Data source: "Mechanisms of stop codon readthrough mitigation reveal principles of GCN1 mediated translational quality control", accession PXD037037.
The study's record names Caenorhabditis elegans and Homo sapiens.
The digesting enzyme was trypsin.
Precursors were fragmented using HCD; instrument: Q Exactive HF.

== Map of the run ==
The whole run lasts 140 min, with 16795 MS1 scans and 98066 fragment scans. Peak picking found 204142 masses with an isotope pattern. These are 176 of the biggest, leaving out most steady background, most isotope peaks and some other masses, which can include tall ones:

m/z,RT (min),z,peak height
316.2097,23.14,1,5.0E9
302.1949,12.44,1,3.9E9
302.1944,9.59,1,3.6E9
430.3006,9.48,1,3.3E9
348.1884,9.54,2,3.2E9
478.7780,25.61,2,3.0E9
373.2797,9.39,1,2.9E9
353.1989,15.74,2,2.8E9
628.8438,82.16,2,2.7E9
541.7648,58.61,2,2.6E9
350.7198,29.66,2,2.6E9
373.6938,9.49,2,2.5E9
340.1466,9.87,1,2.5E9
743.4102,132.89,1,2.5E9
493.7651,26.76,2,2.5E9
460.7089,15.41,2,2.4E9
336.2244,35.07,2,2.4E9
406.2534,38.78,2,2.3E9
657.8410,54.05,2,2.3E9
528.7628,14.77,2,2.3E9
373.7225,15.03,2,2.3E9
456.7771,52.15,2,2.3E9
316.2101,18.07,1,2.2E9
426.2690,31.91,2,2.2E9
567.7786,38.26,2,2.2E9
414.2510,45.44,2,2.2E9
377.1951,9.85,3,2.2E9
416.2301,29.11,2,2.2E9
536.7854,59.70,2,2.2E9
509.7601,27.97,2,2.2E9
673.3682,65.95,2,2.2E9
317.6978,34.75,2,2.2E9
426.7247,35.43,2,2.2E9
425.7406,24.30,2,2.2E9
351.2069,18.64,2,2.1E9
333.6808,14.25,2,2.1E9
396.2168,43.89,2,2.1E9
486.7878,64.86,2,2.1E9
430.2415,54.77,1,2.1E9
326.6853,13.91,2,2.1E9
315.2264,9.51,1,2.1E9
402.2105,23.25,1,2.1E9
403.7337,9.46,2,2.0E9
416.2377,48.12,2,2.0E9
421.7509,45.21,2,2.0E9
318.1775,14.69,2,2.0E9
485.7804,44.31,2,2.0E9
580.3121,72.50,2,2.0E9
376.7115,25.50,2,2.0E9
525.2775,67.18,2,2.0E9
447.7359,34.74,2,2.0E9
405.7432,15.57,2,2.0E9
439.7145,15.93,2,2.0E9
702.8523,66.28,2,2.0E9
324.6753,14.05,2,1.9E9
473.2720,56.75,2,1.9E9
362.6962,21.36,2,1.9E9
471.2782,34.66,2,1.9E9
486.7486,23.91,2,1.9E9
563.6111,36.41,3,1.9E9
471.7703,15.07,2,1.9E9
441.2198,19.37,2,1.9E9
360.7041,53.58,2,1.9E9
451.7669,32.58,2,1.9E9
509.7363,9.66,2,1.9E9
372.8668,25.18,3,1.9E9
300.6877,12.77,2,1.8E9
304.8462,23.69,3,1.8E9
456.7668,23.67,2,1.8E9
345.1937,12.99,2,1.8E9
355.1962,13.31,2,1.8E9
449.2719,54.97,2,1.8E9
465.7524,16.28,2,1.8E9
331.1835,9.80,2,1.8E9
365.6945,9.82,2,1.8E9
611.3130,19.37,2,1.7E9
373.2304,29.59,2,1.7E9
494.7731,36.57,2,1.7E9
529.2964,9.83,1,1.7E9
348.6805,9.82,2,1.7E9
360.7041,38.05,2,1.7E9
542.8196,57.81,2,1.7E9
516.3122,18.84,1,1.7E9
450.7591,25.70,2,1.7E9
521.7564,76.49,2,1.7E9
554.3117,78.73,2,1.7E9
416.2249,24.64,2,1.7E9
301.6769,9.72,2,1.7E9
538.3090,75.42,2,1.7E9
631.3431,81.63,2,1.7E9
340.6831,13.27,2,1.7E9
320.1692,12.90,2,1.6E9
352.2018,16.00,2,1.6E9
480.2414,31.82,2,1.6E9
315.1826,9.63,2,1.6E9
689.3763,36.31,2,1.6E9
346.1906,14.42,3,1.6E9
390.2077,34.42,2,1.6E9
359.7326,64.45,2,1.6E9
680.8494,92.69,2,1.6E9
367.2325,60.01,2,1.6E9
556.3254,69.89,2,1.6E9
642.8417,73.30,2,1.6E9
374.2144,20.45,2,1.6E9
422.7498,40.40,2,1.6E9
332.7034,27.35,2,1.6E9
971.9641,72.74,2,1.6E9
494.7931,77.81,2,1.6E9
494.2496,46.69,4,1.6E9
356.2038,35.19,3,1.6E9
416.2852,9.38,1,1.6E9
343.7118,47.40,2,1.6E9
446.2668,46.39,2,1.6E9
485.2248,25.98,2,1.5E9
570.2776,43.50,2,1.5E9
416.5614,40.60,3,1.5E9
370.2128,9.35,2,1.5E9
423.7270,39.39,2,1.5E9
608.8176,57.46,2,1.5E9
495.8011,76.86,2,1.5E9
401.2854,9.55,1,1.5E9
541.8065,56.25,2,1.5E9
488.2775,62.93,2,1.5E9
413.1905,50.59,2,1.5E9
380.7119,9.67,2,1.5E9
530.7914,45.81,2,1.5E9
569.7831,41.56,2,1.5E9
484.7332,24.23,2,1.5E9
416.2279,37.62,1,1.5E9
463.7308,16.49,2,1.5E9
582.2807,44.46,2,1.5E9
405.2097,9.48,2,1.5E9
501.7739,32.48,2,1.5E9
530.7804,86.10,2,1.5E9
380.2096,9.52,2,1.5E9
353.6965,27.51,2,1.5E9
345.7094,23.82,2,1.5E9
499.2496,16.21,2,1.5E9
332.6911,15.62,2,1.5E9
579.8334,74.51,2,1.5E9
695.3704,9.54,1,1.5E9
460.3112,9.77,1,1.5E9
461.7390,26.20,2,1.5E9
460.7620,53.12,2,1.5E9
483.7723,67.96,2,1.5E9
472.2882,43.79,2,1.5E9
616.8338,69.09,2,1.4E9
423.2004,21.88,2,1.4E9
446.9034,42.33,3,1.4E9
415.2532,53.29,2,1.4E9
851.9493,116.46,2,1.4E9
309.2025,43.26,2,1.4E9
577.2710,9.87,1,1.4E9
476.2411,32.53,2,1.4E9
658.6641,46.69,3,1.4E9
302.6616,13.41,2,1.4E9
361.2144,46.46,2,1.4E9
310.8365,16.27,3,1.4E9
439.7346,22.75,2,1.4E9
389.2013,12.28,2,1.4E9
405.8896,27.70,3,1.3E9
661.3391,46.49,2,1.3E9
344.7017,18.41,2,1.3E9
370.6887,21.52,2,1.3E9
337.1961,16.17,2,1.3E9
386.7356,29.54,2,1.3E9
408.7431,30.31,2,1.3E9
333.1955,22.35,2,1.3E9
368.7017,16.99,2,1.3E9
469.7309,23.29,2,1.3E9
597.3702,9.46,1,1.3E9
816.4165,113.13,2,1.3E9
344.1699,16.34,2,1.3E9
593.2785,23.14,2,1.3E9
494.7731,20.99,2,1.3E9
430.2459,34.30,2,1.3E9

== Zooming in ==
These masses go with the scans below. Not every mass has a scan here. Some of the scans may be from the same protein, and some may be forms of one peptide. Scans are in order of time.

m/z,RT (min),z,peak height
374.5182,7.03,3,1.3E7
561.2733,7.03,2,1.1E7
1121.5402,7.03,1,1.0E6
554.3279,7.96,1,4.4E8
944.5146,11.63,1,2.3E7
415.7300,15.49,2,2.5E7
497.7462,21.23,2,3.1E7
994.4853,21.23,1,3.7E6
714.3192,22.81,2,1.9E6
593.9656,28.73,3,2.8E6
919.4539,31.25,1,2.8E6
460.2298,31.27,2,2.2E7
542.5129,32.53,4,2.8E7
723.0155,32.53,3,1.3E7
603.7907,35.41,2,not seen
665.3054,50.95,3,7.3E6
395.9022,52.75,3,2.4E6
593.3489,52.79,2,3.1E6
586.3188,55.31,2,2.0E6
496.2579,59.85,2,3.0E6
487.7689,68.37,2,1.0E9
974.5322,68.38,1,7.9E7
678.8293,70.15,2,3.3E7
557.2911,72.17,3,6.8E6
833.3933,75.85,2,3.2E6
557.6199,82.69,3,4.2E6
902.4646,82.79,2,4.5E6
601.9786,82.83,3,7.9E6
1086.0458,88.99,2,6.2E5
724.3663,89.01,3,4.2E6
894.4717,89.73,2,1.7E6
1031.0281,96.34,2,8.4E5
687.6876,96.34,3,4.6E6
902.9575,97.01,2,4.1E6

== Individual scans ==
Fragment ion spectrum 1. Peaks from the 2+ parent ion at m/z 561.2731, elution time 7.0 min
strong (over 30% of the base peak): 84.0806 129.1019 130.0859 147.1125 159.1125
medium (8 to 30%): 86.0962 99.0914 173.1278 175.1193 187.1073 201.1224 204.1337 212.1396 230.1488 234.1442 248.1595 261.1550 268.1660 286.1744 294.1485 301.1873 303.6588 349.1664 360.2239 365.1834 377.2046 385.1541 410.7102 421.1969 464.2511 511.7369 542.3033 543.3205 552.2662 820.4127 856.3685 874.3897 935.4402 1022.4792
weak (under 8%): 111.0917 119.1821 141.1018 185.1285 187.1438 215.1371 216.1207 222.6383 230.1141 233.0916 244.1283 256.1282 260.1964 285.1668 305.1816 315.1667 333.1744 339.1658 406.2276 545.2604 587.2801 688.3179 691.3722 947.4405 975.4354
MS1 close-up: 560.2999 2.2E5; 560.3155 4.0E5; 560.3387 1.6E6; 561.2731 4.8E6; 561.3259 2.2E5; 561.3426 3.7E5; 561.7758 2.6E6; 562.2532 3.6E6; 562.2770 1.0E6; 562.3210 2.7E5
Assignment: VSDEREGTTK (prob. 0.99)
From: G patch domain-containing protein 4 (GPATCH4, Q5T3I0, Homo sapiens)
Peaks accounted for:
84.0806	Imm-K-NH3
129.1019	y1-H2O+
130.0859	y1-NH3+
147.1125	y1+
159.1125	a2+
187.1073	b2+
230.1488	y2-H2O+
248.1595	y2+
406.2276	y4+
410.7102	y7++
511.7369	y9++
552.2662	precursor-H2O++
587.2801	b5+
691.3722	y6+
820.4127	y7+
856.3685	b8-H2O+
874.3897	b8+
935.4402	y8+
947.4405	a9+
975.4354	b9+
1022.4792	y9+

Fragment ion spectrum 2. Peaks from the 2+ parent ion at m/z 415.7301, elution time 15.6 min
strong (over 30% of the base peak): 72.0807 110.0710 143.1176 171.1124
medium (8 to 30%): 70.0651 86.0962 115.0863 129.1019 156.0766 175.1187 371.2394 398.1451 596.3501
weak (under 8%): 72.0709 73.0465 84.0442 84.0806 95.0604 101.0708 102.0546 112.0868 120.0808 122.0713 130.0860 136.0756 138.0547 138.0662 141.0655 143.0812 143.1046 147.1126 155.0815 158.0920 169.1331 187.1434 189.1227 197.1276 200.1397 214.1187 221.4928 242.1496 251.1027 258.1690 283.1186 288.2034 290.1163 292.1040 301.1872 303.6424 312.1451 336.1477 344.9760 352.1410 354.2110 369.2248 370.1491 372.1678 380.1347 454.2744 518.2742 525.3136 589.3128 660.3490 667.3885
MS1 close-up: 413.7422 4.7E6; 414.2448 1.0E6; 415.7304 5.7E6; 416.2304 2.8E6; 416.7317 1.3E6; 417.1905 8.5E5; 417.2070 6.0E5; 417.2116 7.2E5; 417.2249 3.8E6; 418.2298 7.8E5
Assignment: VAAAM(+15.99)PVR (prob. 0.99)
From: SNW domain-containing protein 1 (SNW1, Q13573, Homo sapiens)
Peaks accounted for:
70.0651	Imm-P
72.0807	Imm-V
112.0868	Imm-R-NH3
115.0863	internal AA-CO
143.0812	internal AA
143.1176	a2+
158.0920	y1-NH3+
169.1331	internal PV-CO
171.1124	b2+
175.1187	y1+
197.1276	internal PV
214.1187	internal AAA
242.1496	b3+
290.1163	internal AAM(+15.99)
354.2110	y3-NH3+
371.2394	y3+
454.2744	y4-CH4SO+
518.2742	y4+
525.3136	y5-CH4SO+
589.3128	y5+
596.3501	y6-CH4SO+
660.3490	y6+
667.3885	y7-CH4SO+

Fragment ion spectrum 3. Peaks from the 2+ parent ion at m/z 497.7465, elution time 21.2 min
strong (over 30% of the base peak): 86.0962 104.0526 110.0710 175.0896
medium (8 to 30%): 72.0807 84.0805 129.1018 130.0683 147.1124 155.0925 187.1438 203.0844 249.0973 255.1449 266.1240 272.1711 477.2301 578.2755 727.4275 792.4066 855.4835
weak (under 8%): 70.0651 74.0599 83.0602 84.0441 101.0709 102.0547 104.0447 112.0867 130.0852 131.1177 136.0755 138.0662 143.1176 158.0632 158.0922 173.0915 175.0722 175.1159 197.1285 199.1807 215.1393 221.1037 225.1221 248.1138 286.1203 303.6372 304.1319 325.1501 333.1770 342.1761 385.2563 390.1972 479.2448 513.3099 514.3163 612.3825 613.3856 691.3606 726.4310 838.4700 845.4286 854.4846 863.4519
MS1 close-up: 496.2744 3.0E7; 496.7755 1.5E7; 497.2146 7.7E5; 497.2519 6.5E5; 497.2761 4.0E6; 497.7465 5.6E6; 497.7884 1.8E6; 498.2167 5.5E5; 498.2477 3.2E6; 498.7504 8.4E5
Assignment: MATLTSGGEK (prob. 0.99)
From: G patch domain-containing protein 4 (GPATCH4, Q5T3I0, Homo sapiens)
Peaks accounted for:
74.0599	Imm-T
84.0441	Imm-E-H2O
84.0805	Imm-K-NH3
86.0962	Imm-L/I
102.0547	Imm-E
104.0526	Imm-M
129.1018	y1-H2O+
130.0852	y1-NH3+
147.1124	y1+
175.0896	a2+
203.0844	b2+
286.1203	b3-H2O+
304.1319	b3+
333.1770	y3+
390.1972	y4+
477.2301	y5+
578.2755	y6+
691.3606	y7+
792.4066	y8+
845.4286	y9-H2O+
863.4519	y9+

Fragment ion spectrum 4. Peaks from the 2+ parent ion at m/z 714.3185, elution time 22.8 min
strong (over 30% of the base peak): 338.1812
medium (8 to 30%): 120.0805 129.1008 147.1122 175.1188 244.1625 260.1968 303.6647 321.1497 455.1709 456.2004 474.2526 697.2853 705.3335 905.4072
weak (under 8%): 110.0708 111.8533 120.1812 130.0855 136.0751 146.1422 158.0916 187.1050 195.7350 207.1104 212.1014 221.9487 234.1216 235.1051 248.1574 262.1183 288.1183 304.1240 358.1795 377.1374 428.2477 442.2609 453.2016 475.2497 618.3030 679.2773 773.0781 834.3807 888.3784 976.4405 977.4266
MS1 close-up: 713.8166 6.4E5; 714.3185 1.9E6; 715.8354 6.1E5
Assignment: FSSEAAESGSPETK as its M+1 isotope (prob. 0.99)
From: Small ribosomal subunit protein mS22 (MRPS22, P82650, Homo sapiens)
Peaks accounted for:
120.0805	Imm-F
129.1008	y1-H2O+
130.0855	y1-NH3+
147.1122	y1+
207.1104	a2+
235.1051	b2+
248.1574	y2+
288.1183	internal SEA
304.1240	b3-H2O+
453.2016	y9++
474.2526	y4+
618.3030	y6+
705.3335	y7+
834.3807	y8+
888.3784	y9-NH3+
905.4072	y9+
976.4405	y10+

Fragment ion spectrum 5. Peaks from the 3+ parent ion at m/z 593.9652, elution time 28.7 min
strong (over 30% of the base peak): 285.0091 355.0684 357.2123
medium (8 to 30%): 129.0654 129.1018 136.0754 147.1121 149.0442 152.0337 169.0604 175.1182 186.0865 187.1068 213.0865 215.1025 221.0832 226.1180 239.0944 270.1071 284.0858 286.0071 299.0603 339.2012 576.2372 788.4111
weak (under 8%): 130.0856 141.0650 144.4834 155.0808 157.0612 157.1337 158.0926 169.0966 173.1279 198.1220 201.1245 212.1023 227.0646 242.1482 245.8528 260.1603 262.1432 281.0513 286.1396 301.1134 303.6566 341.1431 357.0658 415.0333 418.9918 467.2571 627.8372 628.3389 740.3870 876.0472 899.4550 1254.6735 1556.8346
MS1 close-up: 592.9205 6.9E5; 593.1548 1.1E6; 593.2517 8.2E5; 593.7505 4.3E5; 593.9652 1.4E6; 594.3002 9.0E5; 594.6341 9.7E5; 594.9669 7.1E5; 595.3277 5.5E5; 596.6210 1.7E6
Assignment: GQDPGAPQLQSESKPP(+15.99)K (prob. 0.40)
From: G patch domain-containing protein 4 (GPATCH4, Q5T3I0, Homo sapiens), if the peptide is right
Peaks accounted for:
129.1018	y1-H2O+
130.0856	y1-NH3+
147.1121	y1+
158.0926	a2+
169.0604	b2-NH3+
186.0865	b2+
226.1180	internal PGA
242.1482	y2-H2O+
260.1603	y2+
270.1071	internal DPG
284.0858	b3-NH3+
301.1134	b3+
339.2012	y3-H2O+
341.1431	internal QDP
357.2123	y3+
467.2571	internal PQLQ
627.8372	y11++
628.3389	y11++ isotope
740.3870	y14++
788.4111	y7+
1254.6735	y11+

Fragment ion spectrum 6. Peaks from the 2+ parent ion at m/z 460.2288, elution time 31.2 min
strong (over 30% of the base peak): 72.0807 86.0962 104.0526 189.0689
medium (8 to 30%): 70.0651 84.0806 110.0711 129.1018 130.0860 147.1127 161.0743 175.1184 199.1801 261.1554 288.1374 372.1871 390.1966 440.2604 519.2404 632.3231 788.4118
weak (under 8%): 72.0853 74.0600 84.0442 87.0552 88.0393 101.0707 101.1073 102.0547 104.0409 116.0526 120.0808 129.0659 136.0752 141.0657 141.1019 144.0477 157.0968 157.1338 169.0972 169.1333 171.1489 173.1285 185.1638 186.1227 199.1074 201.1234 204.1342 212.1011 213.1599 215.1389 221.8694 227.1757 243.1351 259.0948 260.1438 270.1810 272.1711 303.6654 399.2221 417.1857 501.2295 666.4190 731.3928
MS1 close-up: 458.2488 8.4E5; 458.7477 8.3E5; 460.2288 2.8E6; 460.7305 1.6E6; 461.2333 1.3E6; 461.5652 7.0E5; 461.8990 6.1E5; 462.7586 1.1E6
Assignment: MGVLEEGGK (prob. 0.99)
From: G patch domain-containing protein 4 (GPATCH4, Q5T3I0, Homo sapiens)
Peaks accounted for:
72.0807	Imm-V
84.0442	Imm-E-H2O
84.0806	Imm-K-NH3
86.0962	Imm-L/I
101.1073	Imm-K
102.0547	Imm-E
104.0526	Imm-M
129.1018	y1-H2O+
130.0860	y1-NH3+
147.1127	y1+
157.0968	internal GV
161.0743	a2+
185.1638	internal VL-CO
186.1227	y2-H2O+
189.0689	b2+
204.1342	y2+
213.1599	internal VL
215.1389	internal LE-CO
243.1351	internal LE
260.1438	a3+
261.1554	y3+
270.1810	internal GVL
288.1374	b3+
372.1871	y4-H2O+
390.1966	y4+
399.2221	internal GVLE
501.2295	y5-H2O+
519.2404	y5+
632.3231	y6+
731.3928	y7+
788.4118	y8+

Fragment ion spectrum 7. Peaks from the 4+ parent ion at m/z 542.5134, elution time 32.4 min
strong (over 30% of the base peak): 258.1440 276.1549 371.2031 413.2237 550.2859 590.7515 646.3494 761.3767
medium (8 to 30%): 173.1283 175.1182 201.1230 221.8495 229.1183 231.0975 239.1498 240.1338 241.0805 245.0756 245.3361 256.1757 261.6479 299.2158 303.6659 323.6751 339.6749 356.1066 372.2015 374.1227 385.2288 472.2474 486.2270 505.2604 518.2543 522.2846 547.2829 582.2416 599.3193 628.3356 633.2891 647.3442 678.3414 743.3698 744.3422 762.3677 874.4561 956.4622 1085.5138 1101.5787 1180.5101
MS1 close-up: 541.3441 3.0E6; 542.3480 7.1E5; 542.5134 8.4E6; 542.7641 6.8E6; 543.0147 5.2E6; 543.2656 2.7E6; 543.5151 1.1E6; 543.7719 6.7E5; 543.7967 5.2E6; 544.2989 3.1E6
Assignment: RQQHQEEEDILDVRDEK (prob. 0.99)
From: G patch domain-containing protein 4 (GPATCH4, Q5T3I0, Homo sapiens)
Peaks accounted for:
201.1230	internal DI-CO
229.1183	internal DI
245.0756	internal ED
256.1757	internal VR
258.1440	y2-H2O+
276.1549	y2+
323.6751	y5++
339.6749	b5++
371.2031	internal DVR
385.2288	a3+
413.2237	b3+
486.2270	internal DVRD
522.2846	a4+
547.2829	y4+
550.2859	b4+
582.2416	b9-NH3++
590.7515	b9++
628.3356	y5-H2O+
646.3494	y5+
678.3414	b5+
743.3698	y6-H2O+
761.3767	y6+
874.4561	y7+

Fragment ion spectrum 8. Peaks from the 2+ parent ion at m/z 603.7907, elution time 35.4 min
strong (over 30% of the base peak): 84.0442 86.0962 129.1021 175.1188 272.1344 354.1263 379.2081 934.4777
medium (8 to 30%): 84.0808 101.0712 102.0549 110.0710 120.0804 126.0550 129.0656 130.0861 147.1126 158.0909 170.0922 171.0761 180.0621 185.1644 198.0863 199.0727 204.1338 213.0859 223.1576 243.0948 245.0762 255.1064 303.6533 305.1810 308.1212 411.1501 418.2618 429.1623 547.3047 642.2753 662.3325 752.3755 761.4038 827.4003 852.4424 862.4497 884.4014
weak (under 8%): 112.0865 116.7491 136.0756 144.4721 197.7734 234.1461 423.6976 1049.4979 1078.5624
Assignment: QSETVDELTGK (prob. 0.90)
From: Centrosomal protein of 128 kDa (CEP128, Q6ZU80, Homo sapiens)
Peaks accounted for:
84.0442	Imm-E-H2O
84.0808	Imm-K-NH3
86.0962	Imm-L/I
101.0712	a1+
102.0549	Imm-E
129.1021	y1-H2O+
130.0861	y1-NH3+
147.1126	y1+
198.0863	b2-H2O+
199.0727	b2-NH3+
204.1338	y2+
305.1810	y3+
418.2618	y4+
429.1623	b4-NH3+
547.3047	y5+
642.2753	b6-H2O+
662.3325	y6+
761.4038	y7+
862.4497	y8+
884.4014	b8-H2O+

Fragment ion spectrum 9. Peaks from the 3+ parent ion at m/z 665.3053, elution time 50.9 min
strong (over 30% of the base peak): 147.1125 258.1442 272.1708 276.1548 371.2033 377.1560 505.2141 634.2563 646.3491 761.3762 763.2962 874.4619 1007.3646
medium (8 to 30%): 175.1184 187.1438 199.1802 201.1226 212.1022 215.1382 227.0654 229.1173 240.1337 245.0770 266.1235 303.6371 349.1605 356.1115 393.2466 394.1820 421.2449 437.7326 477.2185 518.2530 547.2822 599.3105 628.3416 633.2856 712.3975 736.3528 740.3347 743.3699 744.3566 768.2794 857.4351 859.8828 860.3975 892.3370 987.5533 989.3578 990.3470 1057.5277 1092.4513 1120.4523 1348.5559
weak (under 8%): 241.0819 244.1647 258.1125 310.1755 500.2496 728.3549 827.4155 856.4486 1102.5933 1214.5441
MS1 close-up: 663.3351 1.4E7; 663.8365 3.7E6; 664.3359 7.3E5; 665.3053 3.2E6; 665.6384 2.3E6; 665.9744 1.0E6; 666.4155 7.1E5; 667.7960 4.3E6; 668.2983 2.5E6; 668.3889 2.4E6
Relative to scan 7, this peptide measures about 173.13 Da lighter. Recurring here: scan 7's y2+, y4+, y5+, y6+ and y7+. Shifted by that mass: that scan's b4+ to 377.1560 (b3+ here), b5+ to 505.2141 (b4+ here).
Assignment: (-17.03)-QQHQEEEDILDVRDEK (prob. 0.99)
From: G patch domain-containing protein 4 (GPATCH4, Q5T3I0, Homo sapiens)
Peaks accounted for:
147.1125	y1+
201.1226	internal DI-CO
212.1022	a2+
227.0654	internal ED-H2O
229.1173	internal DI
245.0770	internal ED
258.1442	y2-H2O+
266.1235	internal QH
276.1548	y2+
349.1605	a3+
371.2033	internal DVR
377.1560	b3+
394.1820	internal QHQ
437.7326	y7++
477.2185	a4+
505.2141	b4+
547.2822	y4+
628.3416	y5-H2O+
634.2563	b5+
646.3491	y5+
736.3528	y12-H2O++
743.3699	y6-H2O+
744.3566	y6-NH3+
761.3762	y6+
763.2962	b6+
856.4486	y7-H2O+
857.4351	y7-NH3+
859.8828	b14++
874.4619	y7+
892.3370	b7+
987.5533	y8+
989.3578	b8-H2O+
990.3470	b8-NH3+
1007.3646	b8+
1092.4513	a9+
1120.4523	b9+
1348.5559	b11+

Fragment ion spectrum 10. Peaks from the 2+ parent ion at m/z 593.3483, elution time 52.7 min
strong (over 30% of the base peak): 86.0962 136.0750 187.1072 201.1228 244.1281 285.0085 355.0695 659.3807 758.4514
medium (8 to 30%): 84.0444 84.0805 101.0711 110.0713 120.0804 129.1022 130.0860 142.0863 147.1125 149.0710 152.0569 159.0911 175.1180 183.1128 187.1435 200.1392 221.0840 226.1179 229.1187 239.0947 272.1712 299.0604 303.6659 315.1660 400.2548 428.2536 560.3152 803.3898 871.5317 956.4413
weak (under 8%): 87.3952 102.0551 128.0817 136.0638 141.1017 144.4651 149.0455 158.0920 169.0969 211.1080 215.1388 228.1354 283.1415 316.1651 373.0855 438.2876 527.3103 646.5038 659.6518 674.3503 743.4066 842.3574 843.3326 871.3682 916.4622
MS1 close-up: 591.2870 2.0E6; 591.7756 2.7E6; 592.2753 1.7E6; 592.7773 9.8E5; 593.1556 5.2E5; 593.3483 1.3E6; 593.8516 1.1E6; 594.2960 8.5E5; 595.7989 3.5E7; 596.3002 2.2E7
Assignment: AGK(+58.01)IVVNLTGR (prob. 0.70)
From: Small ribosomal subunit protein uS8 (RPS15A, P62244, Homo sapiens), if the peptide is right
Peaks accounted for:
86.0962	Imm-L/I
101.0711	a2+
158.0920	y1-NH3+
175.1180	y1+
315.1660	b3+
316.1651	y3-NH3+
400.2548	a4+
428.2536	b4+
527.3103	b5+
560.3152	y5+
659.3807	y6+
758.4514	y7+
871.5317	y8+

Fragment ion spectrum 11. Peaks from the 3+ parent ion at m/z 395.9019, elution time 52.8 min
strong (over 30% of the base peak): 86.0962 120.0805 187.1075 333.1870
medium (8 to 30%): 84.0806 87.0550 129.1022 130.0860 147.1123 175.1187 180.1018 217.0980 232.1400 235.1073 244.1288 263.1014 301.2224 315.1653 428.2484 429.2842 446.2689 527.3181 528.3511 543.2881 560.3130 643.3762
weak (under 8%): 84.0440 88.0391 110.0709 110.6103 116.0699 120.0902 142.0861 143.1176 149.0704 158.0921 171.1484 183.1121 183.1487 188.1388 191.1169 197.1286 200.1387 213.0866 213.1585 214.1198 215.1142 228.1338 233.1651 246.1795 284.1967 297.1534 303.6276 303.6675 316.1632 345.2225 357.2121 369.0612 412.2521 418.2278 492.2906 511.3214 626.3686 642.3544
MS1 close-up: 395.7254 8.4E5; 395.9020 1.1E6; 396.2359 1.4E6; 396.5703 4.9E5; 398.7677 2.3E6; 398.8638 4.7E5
Assignment: AGK(+58.01)IVVNLTGR (prob. 0.70)
From: Small ribosomal subunit protein uS8 (RPS15A, P62244, Homo sapiens), if the peptide is right
Peaks accounted for:
86.0962	Imm-L/I
87.0550	Imm-N
158.0921	y1-NH3+
175.1187	y1+
215.1142	y2-NH3+
232.1400	y2+
297.1534	b3-H2O+
315.1653	b3+
316.1632	y3-NH3+
333.1870	y3+
357.2121	internal GK(+58.01)I
428.2484	b4+
446.2689	y4+
527.3181	b5+
543.2881	y5-NH3+
560.3130	y5+
642.3544	y6-NH3+

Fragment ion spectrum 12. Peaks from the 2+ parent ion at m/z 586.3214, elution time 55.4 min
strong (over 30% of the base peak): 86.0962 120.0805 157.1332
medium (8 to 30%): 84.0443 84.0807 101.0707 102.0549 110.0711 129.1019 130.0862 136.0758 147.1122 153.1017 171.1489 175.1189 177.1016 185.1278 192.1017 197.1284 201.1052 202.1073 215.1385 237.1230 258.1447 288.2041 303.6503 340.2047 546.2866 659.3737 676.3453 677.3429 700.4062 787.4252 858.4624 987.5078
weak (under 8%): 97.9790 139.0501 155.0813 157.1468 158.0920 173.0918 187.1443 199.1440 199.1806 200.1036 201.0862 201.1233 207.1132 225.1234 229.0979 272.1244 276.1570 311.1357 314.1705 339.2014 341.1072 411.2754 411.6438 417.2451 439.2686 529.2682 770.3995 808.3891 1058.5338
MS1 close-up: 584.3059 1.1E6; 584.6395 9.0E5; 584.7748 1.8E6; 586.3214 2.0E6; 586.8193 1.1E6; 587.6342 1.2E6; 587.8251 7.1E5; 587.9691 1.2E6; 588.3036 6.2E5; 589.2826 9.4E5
Assignment: LAEAQIEELR (prob. 0.90)
From: Diablo IAP-binding mitochondrial protein (DIABLO, Q9NR28, Homo sapiens)
Peaks accounted for:
84.0443	Imm-E-H2O
86.0962	Imm-L/I
101.0707	Imm-Q
102.0549	Imm-E
157.1332	a2+
158.0920	y1-NH3+
175.1189	y1+
185.1278	b2+
272.1244	internal AEA
288.2041	y2+
314.1705	b3+
417.2451	y3+
529.2682	y4-NH3+
546.2866	y4+
659.3737	y5+
770.3995	y6-NH3+
787.4252	y6+
858.4624	y7+
987.5078	y8+
1058.5338	y9+

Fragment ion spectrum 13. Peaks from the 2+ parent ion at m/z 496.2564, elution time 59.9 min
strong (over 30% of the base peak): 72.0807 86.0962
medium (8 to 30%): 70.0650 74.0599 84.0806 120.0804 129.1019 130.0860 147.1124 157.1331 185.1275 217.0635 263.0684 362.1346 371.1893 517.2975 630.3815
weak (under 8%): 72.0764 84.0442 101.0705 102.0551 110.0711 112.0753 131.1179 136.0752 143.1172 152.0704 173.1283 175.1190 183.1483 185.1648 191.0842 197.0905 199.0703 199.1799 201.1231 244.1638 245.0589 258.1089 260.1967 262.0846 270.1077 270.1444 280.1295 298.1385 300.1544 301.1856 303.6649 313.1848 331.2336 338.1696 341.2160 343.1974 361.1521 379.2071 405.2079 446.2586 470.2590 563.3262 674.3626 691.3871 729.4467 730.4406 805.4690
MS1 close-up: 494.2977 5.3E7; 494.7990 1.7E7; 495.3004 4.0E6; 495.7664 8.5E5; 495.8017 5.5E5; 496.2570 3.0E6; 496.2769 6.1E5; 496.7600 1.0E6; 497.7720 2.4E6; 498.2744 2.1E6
Assignment: M(+15.99)N(+0.98)VLADALK (prob. 0.99)
From: Small ribosomal subunit protein uS8 (RPS15A, P62244, Homo sapiens)
Peaks accounted for:
72.0807	Imm-V
84.0806	Imm-K-NH3
86.0962	Imm-L/I
129.1019	y1-H2O+
130.0860	y1-NH3+
147.1124	y1+
157.1331	internal LA-CO
185.1275	internal LA
199.0703	b2-CH4SO+
245.0589	b2-H2O+
258.1089	internal ADA
260.1967	y2+
263.0684	b2+
298.1385	b3-CH4SO+
300.1544	internal LAD
331.2336	y3+
362.1346	b3+
371.1893	internal LADA
446.2586	y4+
517.2975	y5+
630.3815	y6+
729.4467	y7+

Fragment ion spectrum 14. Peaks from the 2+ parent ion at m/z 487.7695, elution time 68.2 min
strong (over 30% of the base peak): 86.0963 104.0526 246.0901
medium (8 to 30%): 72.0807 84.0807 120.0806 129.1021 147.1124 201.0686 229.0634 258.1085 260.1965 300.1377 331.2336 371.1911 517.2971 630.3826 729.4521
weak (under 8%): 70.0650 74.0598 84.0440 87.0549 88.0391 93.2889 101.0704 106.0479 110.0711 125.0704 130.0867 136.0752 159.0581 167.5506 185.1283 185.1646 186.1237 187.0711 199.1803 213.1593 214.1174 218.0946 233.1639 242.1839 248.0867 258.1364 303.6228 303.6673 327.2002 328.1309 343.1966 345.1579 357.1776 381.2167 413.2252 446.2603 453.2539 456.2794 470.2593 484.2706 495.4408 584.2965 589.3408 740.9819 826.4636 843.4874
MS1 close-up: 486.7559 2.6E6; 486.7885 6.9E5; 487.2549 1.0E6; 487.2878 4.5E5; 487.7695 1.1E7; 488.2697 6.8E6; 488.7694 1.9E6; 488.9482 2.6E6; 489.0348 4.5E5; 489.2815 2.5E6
Against scan 13, this peptide measures about 16.97 Da lighter. The peaks in common include that scan's y1+, y2+, y3+, y4+, y5+, y6+ and y7+. Shifted by that mass: scan 13's b2+ to 246.0901, b3+ to 345.1579.
Assignment: MNVLADALK (prob. 0.99)
From: Small ribosomal subunit protein uS8 (RPS15A, P62244, Homo sapiens)
Peaks accounted for:
72.0807	Imm-V
84.0807	Imm-K-NH3
86.0963	Imm-L/I
87.0549	Imm-N
88.0391	Imm-D
104.0526	Imm-M
129.1021	y1-H2O+
130.0867	y1-NH3+
147.1124	y1+
185.1283	internal LA
185.1646	internal VL-CO
186.1237	internal NV-CO
187.0711	internal AD
213.1593	internal VL
214.1174	internal NV
218.0946	a2+
229.0634	b2-NH3+
242.1839	y2-H2O+
246.0901	b2+
258.1085	internal ADA
260.1965	y2+
327.2002	internal NVL
328.1309	b3-NH3+
331.2336	y3+
345.1579	b3+
371.1911	internal LADA
446.2603	y4+
517.2971	y5+
630.3826	y6+
729.4521	y7+
826.4636	y8-NH3+
843.4874	y8+

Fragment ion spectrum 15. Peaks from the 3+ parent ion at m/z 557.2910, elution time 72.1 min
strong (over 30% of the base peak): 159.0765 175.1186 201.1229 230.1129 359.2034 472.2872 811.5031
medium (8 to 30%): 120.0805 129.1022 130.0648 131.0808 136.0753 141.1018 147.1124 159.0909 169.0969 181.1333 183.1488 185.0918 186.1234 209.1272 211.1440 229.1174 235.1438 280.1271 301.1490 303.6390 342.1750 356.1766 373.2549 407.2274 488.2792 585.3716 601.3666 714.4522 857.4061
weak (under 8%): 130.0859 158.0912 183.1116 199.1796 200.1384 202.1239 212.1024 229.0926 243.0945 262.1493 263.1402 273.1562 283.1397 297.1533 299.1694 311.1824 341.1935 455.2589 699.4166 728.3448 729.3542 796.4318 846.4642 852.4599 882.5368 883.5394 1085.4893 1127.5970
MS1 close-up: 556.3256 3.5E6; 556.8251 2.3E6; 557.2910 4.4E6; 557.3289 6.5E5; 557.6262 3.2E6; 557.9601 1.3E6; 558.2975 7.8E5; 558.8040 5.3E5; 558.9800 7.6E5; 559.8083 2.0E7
Assignment: DLEK(+57.02)WQNNLLPSR (prob. 0.70)
From: Small ribosomal subunit protein uS8 (RPS15A, P62244, Homo sapiens), if the peptide is right
Peaks accounted for:
158.0912	y1-NH3+
159.0909	Imm-W
175.1186	y1+
201.1229	a2+
202.1239	a2+ isotope
229.1174	b2+
262.1493	y2+
263.1402	b4-H2O++
341.1935	y3-H2O+
342.1750	y3-NH3+
356.1766	b5-H2O++
359.2034	y3+
407.2274	y7++
455.2589	y4-NH3+
472.2872	y4+
585.3716	y5+
699.4166	y6+
729.3542	b5+
796.4318	y7-NH3+
857.4061	b6+
1085.4893	b8+
1127.5970	y9+

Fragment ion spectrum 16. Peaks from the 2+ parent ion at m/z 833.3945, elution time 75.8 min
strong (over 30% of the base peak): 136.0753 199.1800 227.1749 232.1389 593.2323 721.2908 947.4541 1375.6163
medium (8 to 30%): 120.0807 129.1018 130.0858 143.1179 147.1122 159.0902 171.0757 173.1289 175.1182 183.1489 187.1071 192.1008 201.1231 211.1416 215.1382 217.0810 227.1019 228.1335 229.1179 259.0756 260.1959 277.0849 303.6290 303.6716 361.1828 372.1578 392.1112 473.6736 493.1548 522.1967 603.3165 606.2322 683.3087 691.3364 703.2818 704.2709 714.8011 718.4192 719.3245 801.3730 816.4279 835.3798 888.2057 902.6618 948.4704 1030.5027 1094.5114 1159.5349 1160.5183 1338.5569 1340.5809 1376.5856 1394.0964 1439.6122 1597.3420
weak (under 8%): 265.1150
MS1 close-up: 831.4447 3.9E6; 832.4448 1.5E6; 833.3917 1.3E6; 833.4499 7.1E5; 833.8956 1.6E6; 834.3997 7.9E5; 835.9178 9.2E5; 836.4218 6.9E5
Assignment: not identified

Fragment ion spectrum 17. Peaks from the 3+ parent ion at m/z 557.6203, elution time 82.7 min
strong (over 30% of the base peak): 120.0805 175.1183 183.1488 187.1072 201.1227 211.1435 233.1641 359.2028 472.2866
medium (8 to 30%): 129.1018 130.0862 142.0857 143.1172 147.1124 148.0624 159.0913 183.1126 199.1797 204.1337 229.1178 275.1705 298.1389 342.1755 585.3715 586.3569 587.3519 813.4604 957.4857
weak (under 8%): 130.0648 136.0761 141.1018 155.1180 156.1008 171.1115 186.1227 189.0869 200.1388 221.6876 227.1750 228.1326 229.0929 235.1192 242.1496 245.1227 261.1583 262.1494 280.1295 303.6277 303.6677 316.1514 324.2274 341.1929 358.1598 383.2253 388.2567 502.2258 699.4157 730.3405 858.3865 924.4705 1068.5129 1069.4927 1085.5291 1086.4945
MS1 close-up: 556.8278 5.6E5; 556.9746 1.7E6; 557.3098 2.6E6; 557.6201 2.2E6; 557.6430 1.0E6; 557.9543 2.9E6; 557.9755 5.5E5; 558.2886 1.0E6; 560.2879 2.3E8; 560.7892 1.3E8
Assignment: DLEK(+58.01)WQNNLLPSR (prob. 0.75)
From: Small ribosomal subunit protein uS8 (RPS15A, P62244, Homo sapiens), if the peptide is right
Peaks accounted for:
159.0913	Imm-W
175.1183	y1+
183.1488	internal LP-CO
199.1797	internal LL-CO
201.1227	a2+
211.1435	internal LP
227.1750	internal LL
228.1326	y4-NH3++
229.0929	internal NN
229.1178	b2+
245.1227	y2-NH3+
262.1494	y2+
298.1389	internal EK(+58.01)-H2O
316.1514	internal EK(+58.01)
324.2274	internal LLP
341.1929	y3-H2O+
342.1755	y3-NH3+
358.1598	b3+
359.2028	y3+
472.2866	y4+
502.2258	internal EK(+58.01)W
585.3715	y5+
699.4157	y6+
730.3405	b5+
813.4604	y7+
858.3865	b6+
1086.4945	b8+

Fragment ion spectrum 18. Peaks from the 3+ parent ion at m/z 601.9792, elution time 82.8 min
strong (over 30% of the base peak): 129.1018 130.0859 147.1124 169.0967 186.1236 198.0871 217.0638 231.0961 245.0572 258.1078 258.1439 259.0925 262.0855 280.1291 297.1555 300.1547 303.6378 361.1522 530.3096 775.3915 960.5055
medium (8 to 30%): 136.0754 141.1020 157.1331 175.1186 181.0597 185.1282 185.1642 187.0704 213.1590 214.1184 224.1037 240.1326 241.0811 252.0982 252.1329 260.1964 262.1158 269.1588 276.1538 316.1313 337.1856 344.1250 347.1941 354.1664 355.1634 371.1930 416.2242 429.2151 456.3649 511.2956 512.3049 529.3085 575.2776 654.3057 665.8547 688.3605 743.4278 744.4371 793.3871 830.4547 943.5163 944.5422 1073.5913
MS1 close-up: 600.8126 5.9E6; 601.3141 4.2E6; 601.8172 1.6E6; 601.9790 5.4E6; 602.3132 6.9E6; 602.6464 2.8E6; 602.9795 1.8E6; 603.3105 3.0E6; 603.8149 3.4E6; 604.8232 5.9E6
Assignment: M(+15.99)NVLADALK(+57.02)SINNAEK (prob. 0.90)
From: Small ribosomal subunit protein uS8 (RPS15A, P62244, Homo sapiens)
Peaks accounted for:
129.1018	y1-H2O+
130.0859	y1-NH3+
147.1124	y1+
198.0871	b2-CH4SO+
245.0572	b2-NH3+
258.1078	internal ADA
258.1439	y2-H2O+
262.0855	b2+
276.1538	y2+
297.1555	b3-CH4SO+
300.1547	internal LAD
344.1250	b3-NH3+
347.1941	y3+
361.1522	b3+
371.1930	internal LADA
575.2776	y5+
665.8547	y12++
688.3605	y6+
775.3915	y7+
960.5055	y8+
1073.5913	y9+

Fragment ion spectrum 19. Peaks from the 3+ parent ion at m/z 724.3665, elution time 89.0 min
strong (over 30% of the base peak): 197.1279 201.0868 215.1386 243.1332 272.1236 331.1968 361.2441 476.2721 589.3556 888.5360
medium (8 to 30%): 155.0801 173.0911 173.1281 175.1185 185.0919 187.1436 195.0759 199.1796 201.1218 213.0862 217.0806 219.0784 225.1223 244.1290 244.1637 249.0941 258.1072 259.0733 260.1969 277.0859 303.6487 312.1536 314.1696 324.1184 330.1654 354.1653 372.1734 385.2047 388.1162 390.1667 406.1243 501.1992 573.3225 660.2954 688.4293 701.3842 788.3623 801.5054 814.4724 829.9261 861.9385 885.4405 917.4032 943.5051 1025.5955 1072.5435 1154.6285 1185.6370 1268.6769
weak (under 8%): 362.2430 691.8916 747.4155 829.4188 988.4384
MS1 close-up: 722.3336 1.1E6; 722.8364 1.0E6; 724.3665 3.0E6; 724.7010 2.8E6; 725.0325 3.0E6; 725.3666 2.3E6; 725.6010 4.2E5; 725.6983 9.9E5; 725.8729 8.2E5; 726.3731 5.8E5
Assignment: AAELEM(+15.99)ELNEHSLVIDTLK (prob. 0.99)
From: Prefoldin subunit 2 (PFDN2, Q9UHV9, Homo sapiens)
Peaks accounted for:
244.1290	a3+
260.1969	y2+
272.1236	b3+
312.1536	internal IDT-H2O
314.1696	internal AEL
330.1654	internal IDT
354.1653	internal ELE-H2O
361.2441	y3+
372.1734	internal ELE
385.2047	b4+
388.1162	internal EM(+15.99)E-H2O
390.1667	internal LEM(+15.99)
406.1243	internal EM(+15.99)E
476.2721	y4+
589.3556	y5+
688.4293	y6+
801.5054	y7+
829.4188	y14++
829.9261	y14++ isotope
885.4405	y15-NH3++
888.5360	y8+
1025.5955	y9+
1154.6285	y10+
1268.6769	y11+

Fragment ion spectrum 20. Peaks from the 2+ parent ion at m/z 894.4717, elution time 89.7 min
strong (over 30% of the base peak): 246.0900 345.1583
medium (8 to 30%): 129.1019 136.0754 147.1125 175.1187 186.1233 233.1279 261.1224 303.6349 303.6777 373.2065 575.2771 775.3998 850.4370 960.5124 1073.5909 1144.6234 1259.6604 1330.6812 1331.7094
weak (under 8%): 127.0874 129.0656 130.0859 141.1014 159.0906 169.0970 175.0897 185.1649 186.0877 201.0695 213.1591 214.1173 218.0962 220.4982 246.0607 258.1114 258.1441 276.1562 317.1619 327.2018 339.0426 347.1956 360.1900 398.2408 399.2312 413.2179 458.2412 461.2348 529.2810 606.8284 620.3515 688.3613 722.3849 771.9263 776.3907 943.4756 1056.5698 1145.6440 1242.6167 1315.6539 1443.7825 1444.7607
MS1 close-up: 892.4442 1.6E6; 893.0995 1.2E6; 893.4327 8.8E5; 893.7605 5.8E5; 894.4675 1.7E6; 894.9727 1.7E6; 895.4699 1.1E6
Relative to scan 18, this peptide measures about 15.99 Da lighter. Recurring here: scan 18's y1+, y2+, y3+, y5+, y6+, y7+, y8+ and y9+. Moved by the same mass: that scan's b3+ to 345.1583.
Assignment: MNVLADALK(+57.02)SINNAEK (prob. 0.90)
From: Small ribosomal subunit protein uS8 (RPS15A, P62244, Homo sapiens)
Peaks accounted for:
129.1019	y1-H2O+
130.0859	y1-NH3+
147.1125	y1+
185.1649	internal VL-CO
186.0877	internal NA
186.1233	internal NV-CO
213.1591	internal VL
214.1173	internal NV
218.0962	a2+
246.0900	b2+
258.1441	y2-H2O+
276.1562	y2+
317.1619	a3+
327.2018	internal NVL
345.1583	b3+
347.1956	y3+
398.2408	internal NVLA
458.2412	b4+
461.2348	y4+
529.2810	b5+
575.2771	y5+
688.3613	y6+
722.3849	y13++
771.9263	y14++
775.3998	y7+
943.4756	y8-NH3+
960.5124	y8+
1056.5698	y9-NH3+
1073.5909	y9+
1144.6234	y10+
1242.6167	y11-NH3+
1259.6604	y11+
1330.6812	y12+
1443.7825	y13+

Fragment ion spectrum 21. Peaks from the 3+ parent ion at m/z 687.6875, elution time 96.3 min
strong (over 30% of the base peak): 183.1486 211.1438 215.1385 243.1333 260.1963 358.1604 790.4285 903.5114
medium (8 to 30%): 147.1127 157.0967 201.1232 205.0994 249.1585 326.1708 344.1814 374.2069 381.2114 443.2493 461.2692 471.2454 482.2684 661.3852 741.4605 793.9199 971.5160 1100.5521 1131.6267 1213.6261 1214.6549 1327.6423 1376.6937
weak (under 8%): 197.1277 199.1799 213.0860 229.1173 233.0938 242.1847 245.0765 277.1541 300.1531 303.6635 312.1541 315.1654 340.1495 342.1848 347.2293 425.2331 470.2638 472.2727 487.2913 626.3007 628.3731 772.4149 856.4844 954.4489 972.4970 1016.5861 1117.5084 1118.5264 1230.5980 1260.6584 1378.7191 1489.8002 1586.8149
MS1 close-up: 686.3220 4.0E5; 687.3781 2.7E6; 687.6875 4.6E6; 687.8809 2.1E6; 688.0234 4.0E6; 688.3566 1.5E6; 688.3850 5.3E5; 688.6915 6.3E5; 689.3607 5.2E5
Assignment: LETMPLYLEDDIRPDIK (prob. 0.99)
From: Stearoyl-CoA desaturase (SCD, O00767, Homo sapiens)
Peaks accounted for:
147.1127	y1+
183.1486	internal PL-CO
201.1232	internal DI-CO
205.0994	internal TM-CO
211.1438	internal PL
213.0860	internal PD
215.1385	a2+
229.1173	internal DI
233.0938	internal TM
242.1847	y2-H2O+
243.1333	b2+
245.0765	internal ED
249.1585	internal LY-CO
260.1963	y2+
277.1541	internal LY
326.1708	b3-H2O+
340.1495	internal LED-H2O
342.1848	internal MPL
344.1814	b3+
358.1604	internal LED
374.2069	internal PLY
472.2727	y4+
482.2684	internal DIRP
487.2913	internal PLYL
628.3731	y5+
741.4605	y6+
793.9199	y13++
856.4844	y7+
971.5160	y8+
1100.5521	y9+
1213.6261	y10+
1376.6937	y11+
1489.8002	y12+
1586.8149	y13+

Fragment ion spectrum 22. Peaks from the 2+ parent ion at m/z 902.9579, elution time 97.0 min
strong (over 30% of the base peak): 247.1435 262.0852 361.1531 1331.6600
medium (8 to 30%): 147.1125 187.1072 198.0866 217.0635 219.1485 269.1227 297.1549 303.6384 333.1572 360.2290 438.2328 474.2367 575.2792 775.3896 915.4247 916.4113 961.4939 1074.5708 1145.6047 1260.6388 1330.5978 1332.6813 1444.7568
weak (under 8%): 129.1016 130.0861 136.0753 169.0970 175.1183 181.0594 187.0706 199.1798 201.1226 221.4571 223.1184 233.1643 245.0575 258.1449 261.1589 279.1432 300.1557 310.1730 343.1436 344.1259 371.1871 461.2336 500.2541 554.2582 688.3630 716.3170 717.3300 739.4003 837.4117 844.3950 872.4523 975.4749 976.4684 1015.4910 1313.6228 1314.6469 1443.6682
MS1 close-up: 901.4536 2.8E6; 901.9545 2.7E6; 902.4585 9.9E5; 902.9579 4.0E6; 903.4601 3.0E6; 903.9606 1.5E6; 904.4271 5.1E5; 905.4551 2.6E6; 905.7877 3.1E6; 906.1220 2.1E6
Against scan 18, the neutral mass is about 0.99 Da heavier. Shared peaks include scan 18's b2+, b3+, y1+, y5+, y6+ and y7+. Shifted by that mass: scan 18's y8+ to 961.4939, y9+ to 1074.5708.
Assignment: M(+15.99)NVLADALK(+58.01)SINNAEK (prob. 0.75)
From: Small ribosomal subunit protein uS8 (RPS15A, P62244, Homo sapiens), if the peptide is right
Peaks accounted for:
129.1016	y1-H2O+
130.0861	y1-NH3+
147.1125	y1+
187.0706	internal AD
198.0866	b2-CH4SO+
201.1226	internal SI
245.0575	b2-NH3+
258.1449	y2-H2O+
262.0852	b2+
297.1549	b3-CH4SO+
300.1557	internal LAD
333.1572	a3+
343.1436	b3-H2O+
344.1259	b3-NH3+
361.1531	b3+
461.2336	y4+
474.2367	b4+
575.2792	y5+
688.3630	y6+
775.3896	y7+
961.4939	y8+
1074.5708	y9+
1145.6047	y10+
1260.6388	y11+
1314.6469	y12-NH3+
1331.6600	y12+
1444.7568	y13+

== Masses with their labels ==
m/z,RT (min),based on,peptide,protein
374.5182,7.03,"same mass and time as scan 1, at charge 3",VSDEREGTTK,GPATCH4
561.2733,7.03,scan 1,VSDEREGTTK,GPATCH4
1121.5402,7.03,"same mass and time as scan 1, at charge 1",VSDEREGTTK,GPATCH4
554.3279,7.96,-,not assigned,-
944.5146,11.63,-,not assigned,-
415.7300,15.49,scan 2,VAAAM(+15.99)PVR,SNW1
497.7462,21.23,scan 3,MATLTSGGEK,GPATCH4
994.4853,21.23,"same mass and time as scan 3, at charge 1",MATLTSGGEK,GPATCH4
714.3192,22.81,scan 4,FSSEAAESGSPETK as its M+1 isotope,MRPS22
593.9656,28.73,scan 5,GQDPGAPQLQSESKPP(+15.99)K (only a guess),"GPATCH4, if the peptide is right"
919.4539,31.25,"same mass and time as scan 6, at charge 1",MGVLEEGGK,GPATCH4
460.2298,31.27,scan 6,MGVLEEGGK,GPATCH4
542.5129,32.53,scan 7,RQQHQEEEDILDVRDEK,GPATCH4
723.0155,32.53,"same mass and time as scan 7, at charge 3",RQQHQEEEDILDVRDEK,GPATCH4
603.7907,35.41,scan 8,QSETVDELTGK,CEP128
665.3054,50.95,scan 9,(-17.03)-QQHQEEEDILDVRDEK,GPATCH4
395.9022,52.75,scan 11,AGK(+58.01)IVVNLTGR (uncertain),"RPS15A, if the peptide is right"
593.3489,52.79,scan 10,AGK(+58.01)IVVNLTGR (uncertain),"RPS15A, if the peptide is right"
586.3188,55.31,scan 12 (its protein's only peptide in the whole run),LAEAQIEELR,DIABLO (rests on one peptide)
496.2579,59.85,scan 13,M(+15.99)N(+0.98)VLADALK,RPS15A
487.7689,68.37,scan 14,MNVLADALK,RPS15A
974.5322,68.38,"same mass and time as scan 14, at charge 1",MNVLADALK,RPS15A
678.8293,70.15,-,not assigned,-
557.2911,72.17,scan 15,DLEK(+57.02)WQNNLLPSR (uncertain),"RPS15A, if the peptide is right"
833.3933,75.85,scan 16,not assigned,-
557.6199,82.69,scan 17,DLEK(+58.01)WQNNLLPSR (uncertain),"RPS15A, if the peptide is right"
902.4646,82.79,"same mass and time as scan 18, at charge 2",M(+15.99)NVLADALK(+57.02)SINNAEK,RPS15A
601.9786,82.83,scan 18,M(+15.99)NVLADALK(+57.02)SINNAEK,RPS15A
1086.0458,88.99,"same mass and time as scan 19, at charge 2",AAELEM(+15.99)ELNEHSLVIDTLK,PFDN2
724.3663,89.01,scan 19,AAELEM(+15.99)ELNEHSLVIDTLK,PFDN2
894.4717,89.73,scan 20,MNVLADALK(+57.02)SINNAEK,RPS15A
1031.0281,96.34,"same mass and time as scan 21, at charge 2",LETMPLYLEDDIRPDIK,SCD
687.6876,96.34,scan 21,LETMPLYLEDDIRPDIK,SCD
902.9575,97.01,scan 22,M(+15.99)NVLADALK(+58.01)SINNAEK (uncertain),"RPS15A, if the peptide is right"

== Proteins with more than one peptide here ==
- Scans 1, 3, 6, 7 and 9: 5 peptides of G patch domain-containing protein 4 (GPATCH4, Q5T3I0, Homo sapiens). These scans cover residues 112-121, 252-261, 303-311 and 382-398 of its 446 residues. Scan 5 may belong here too.
- Scans 13, 14, 18 and 20: 2 peptides of Small ribosomal subunit protein uS8 (RPS15A, P62244, Homo sapiens). These scans cover residues 4-19 of its 130 residues. Scans 10, 11, 15, 17 and 22 may belong here too.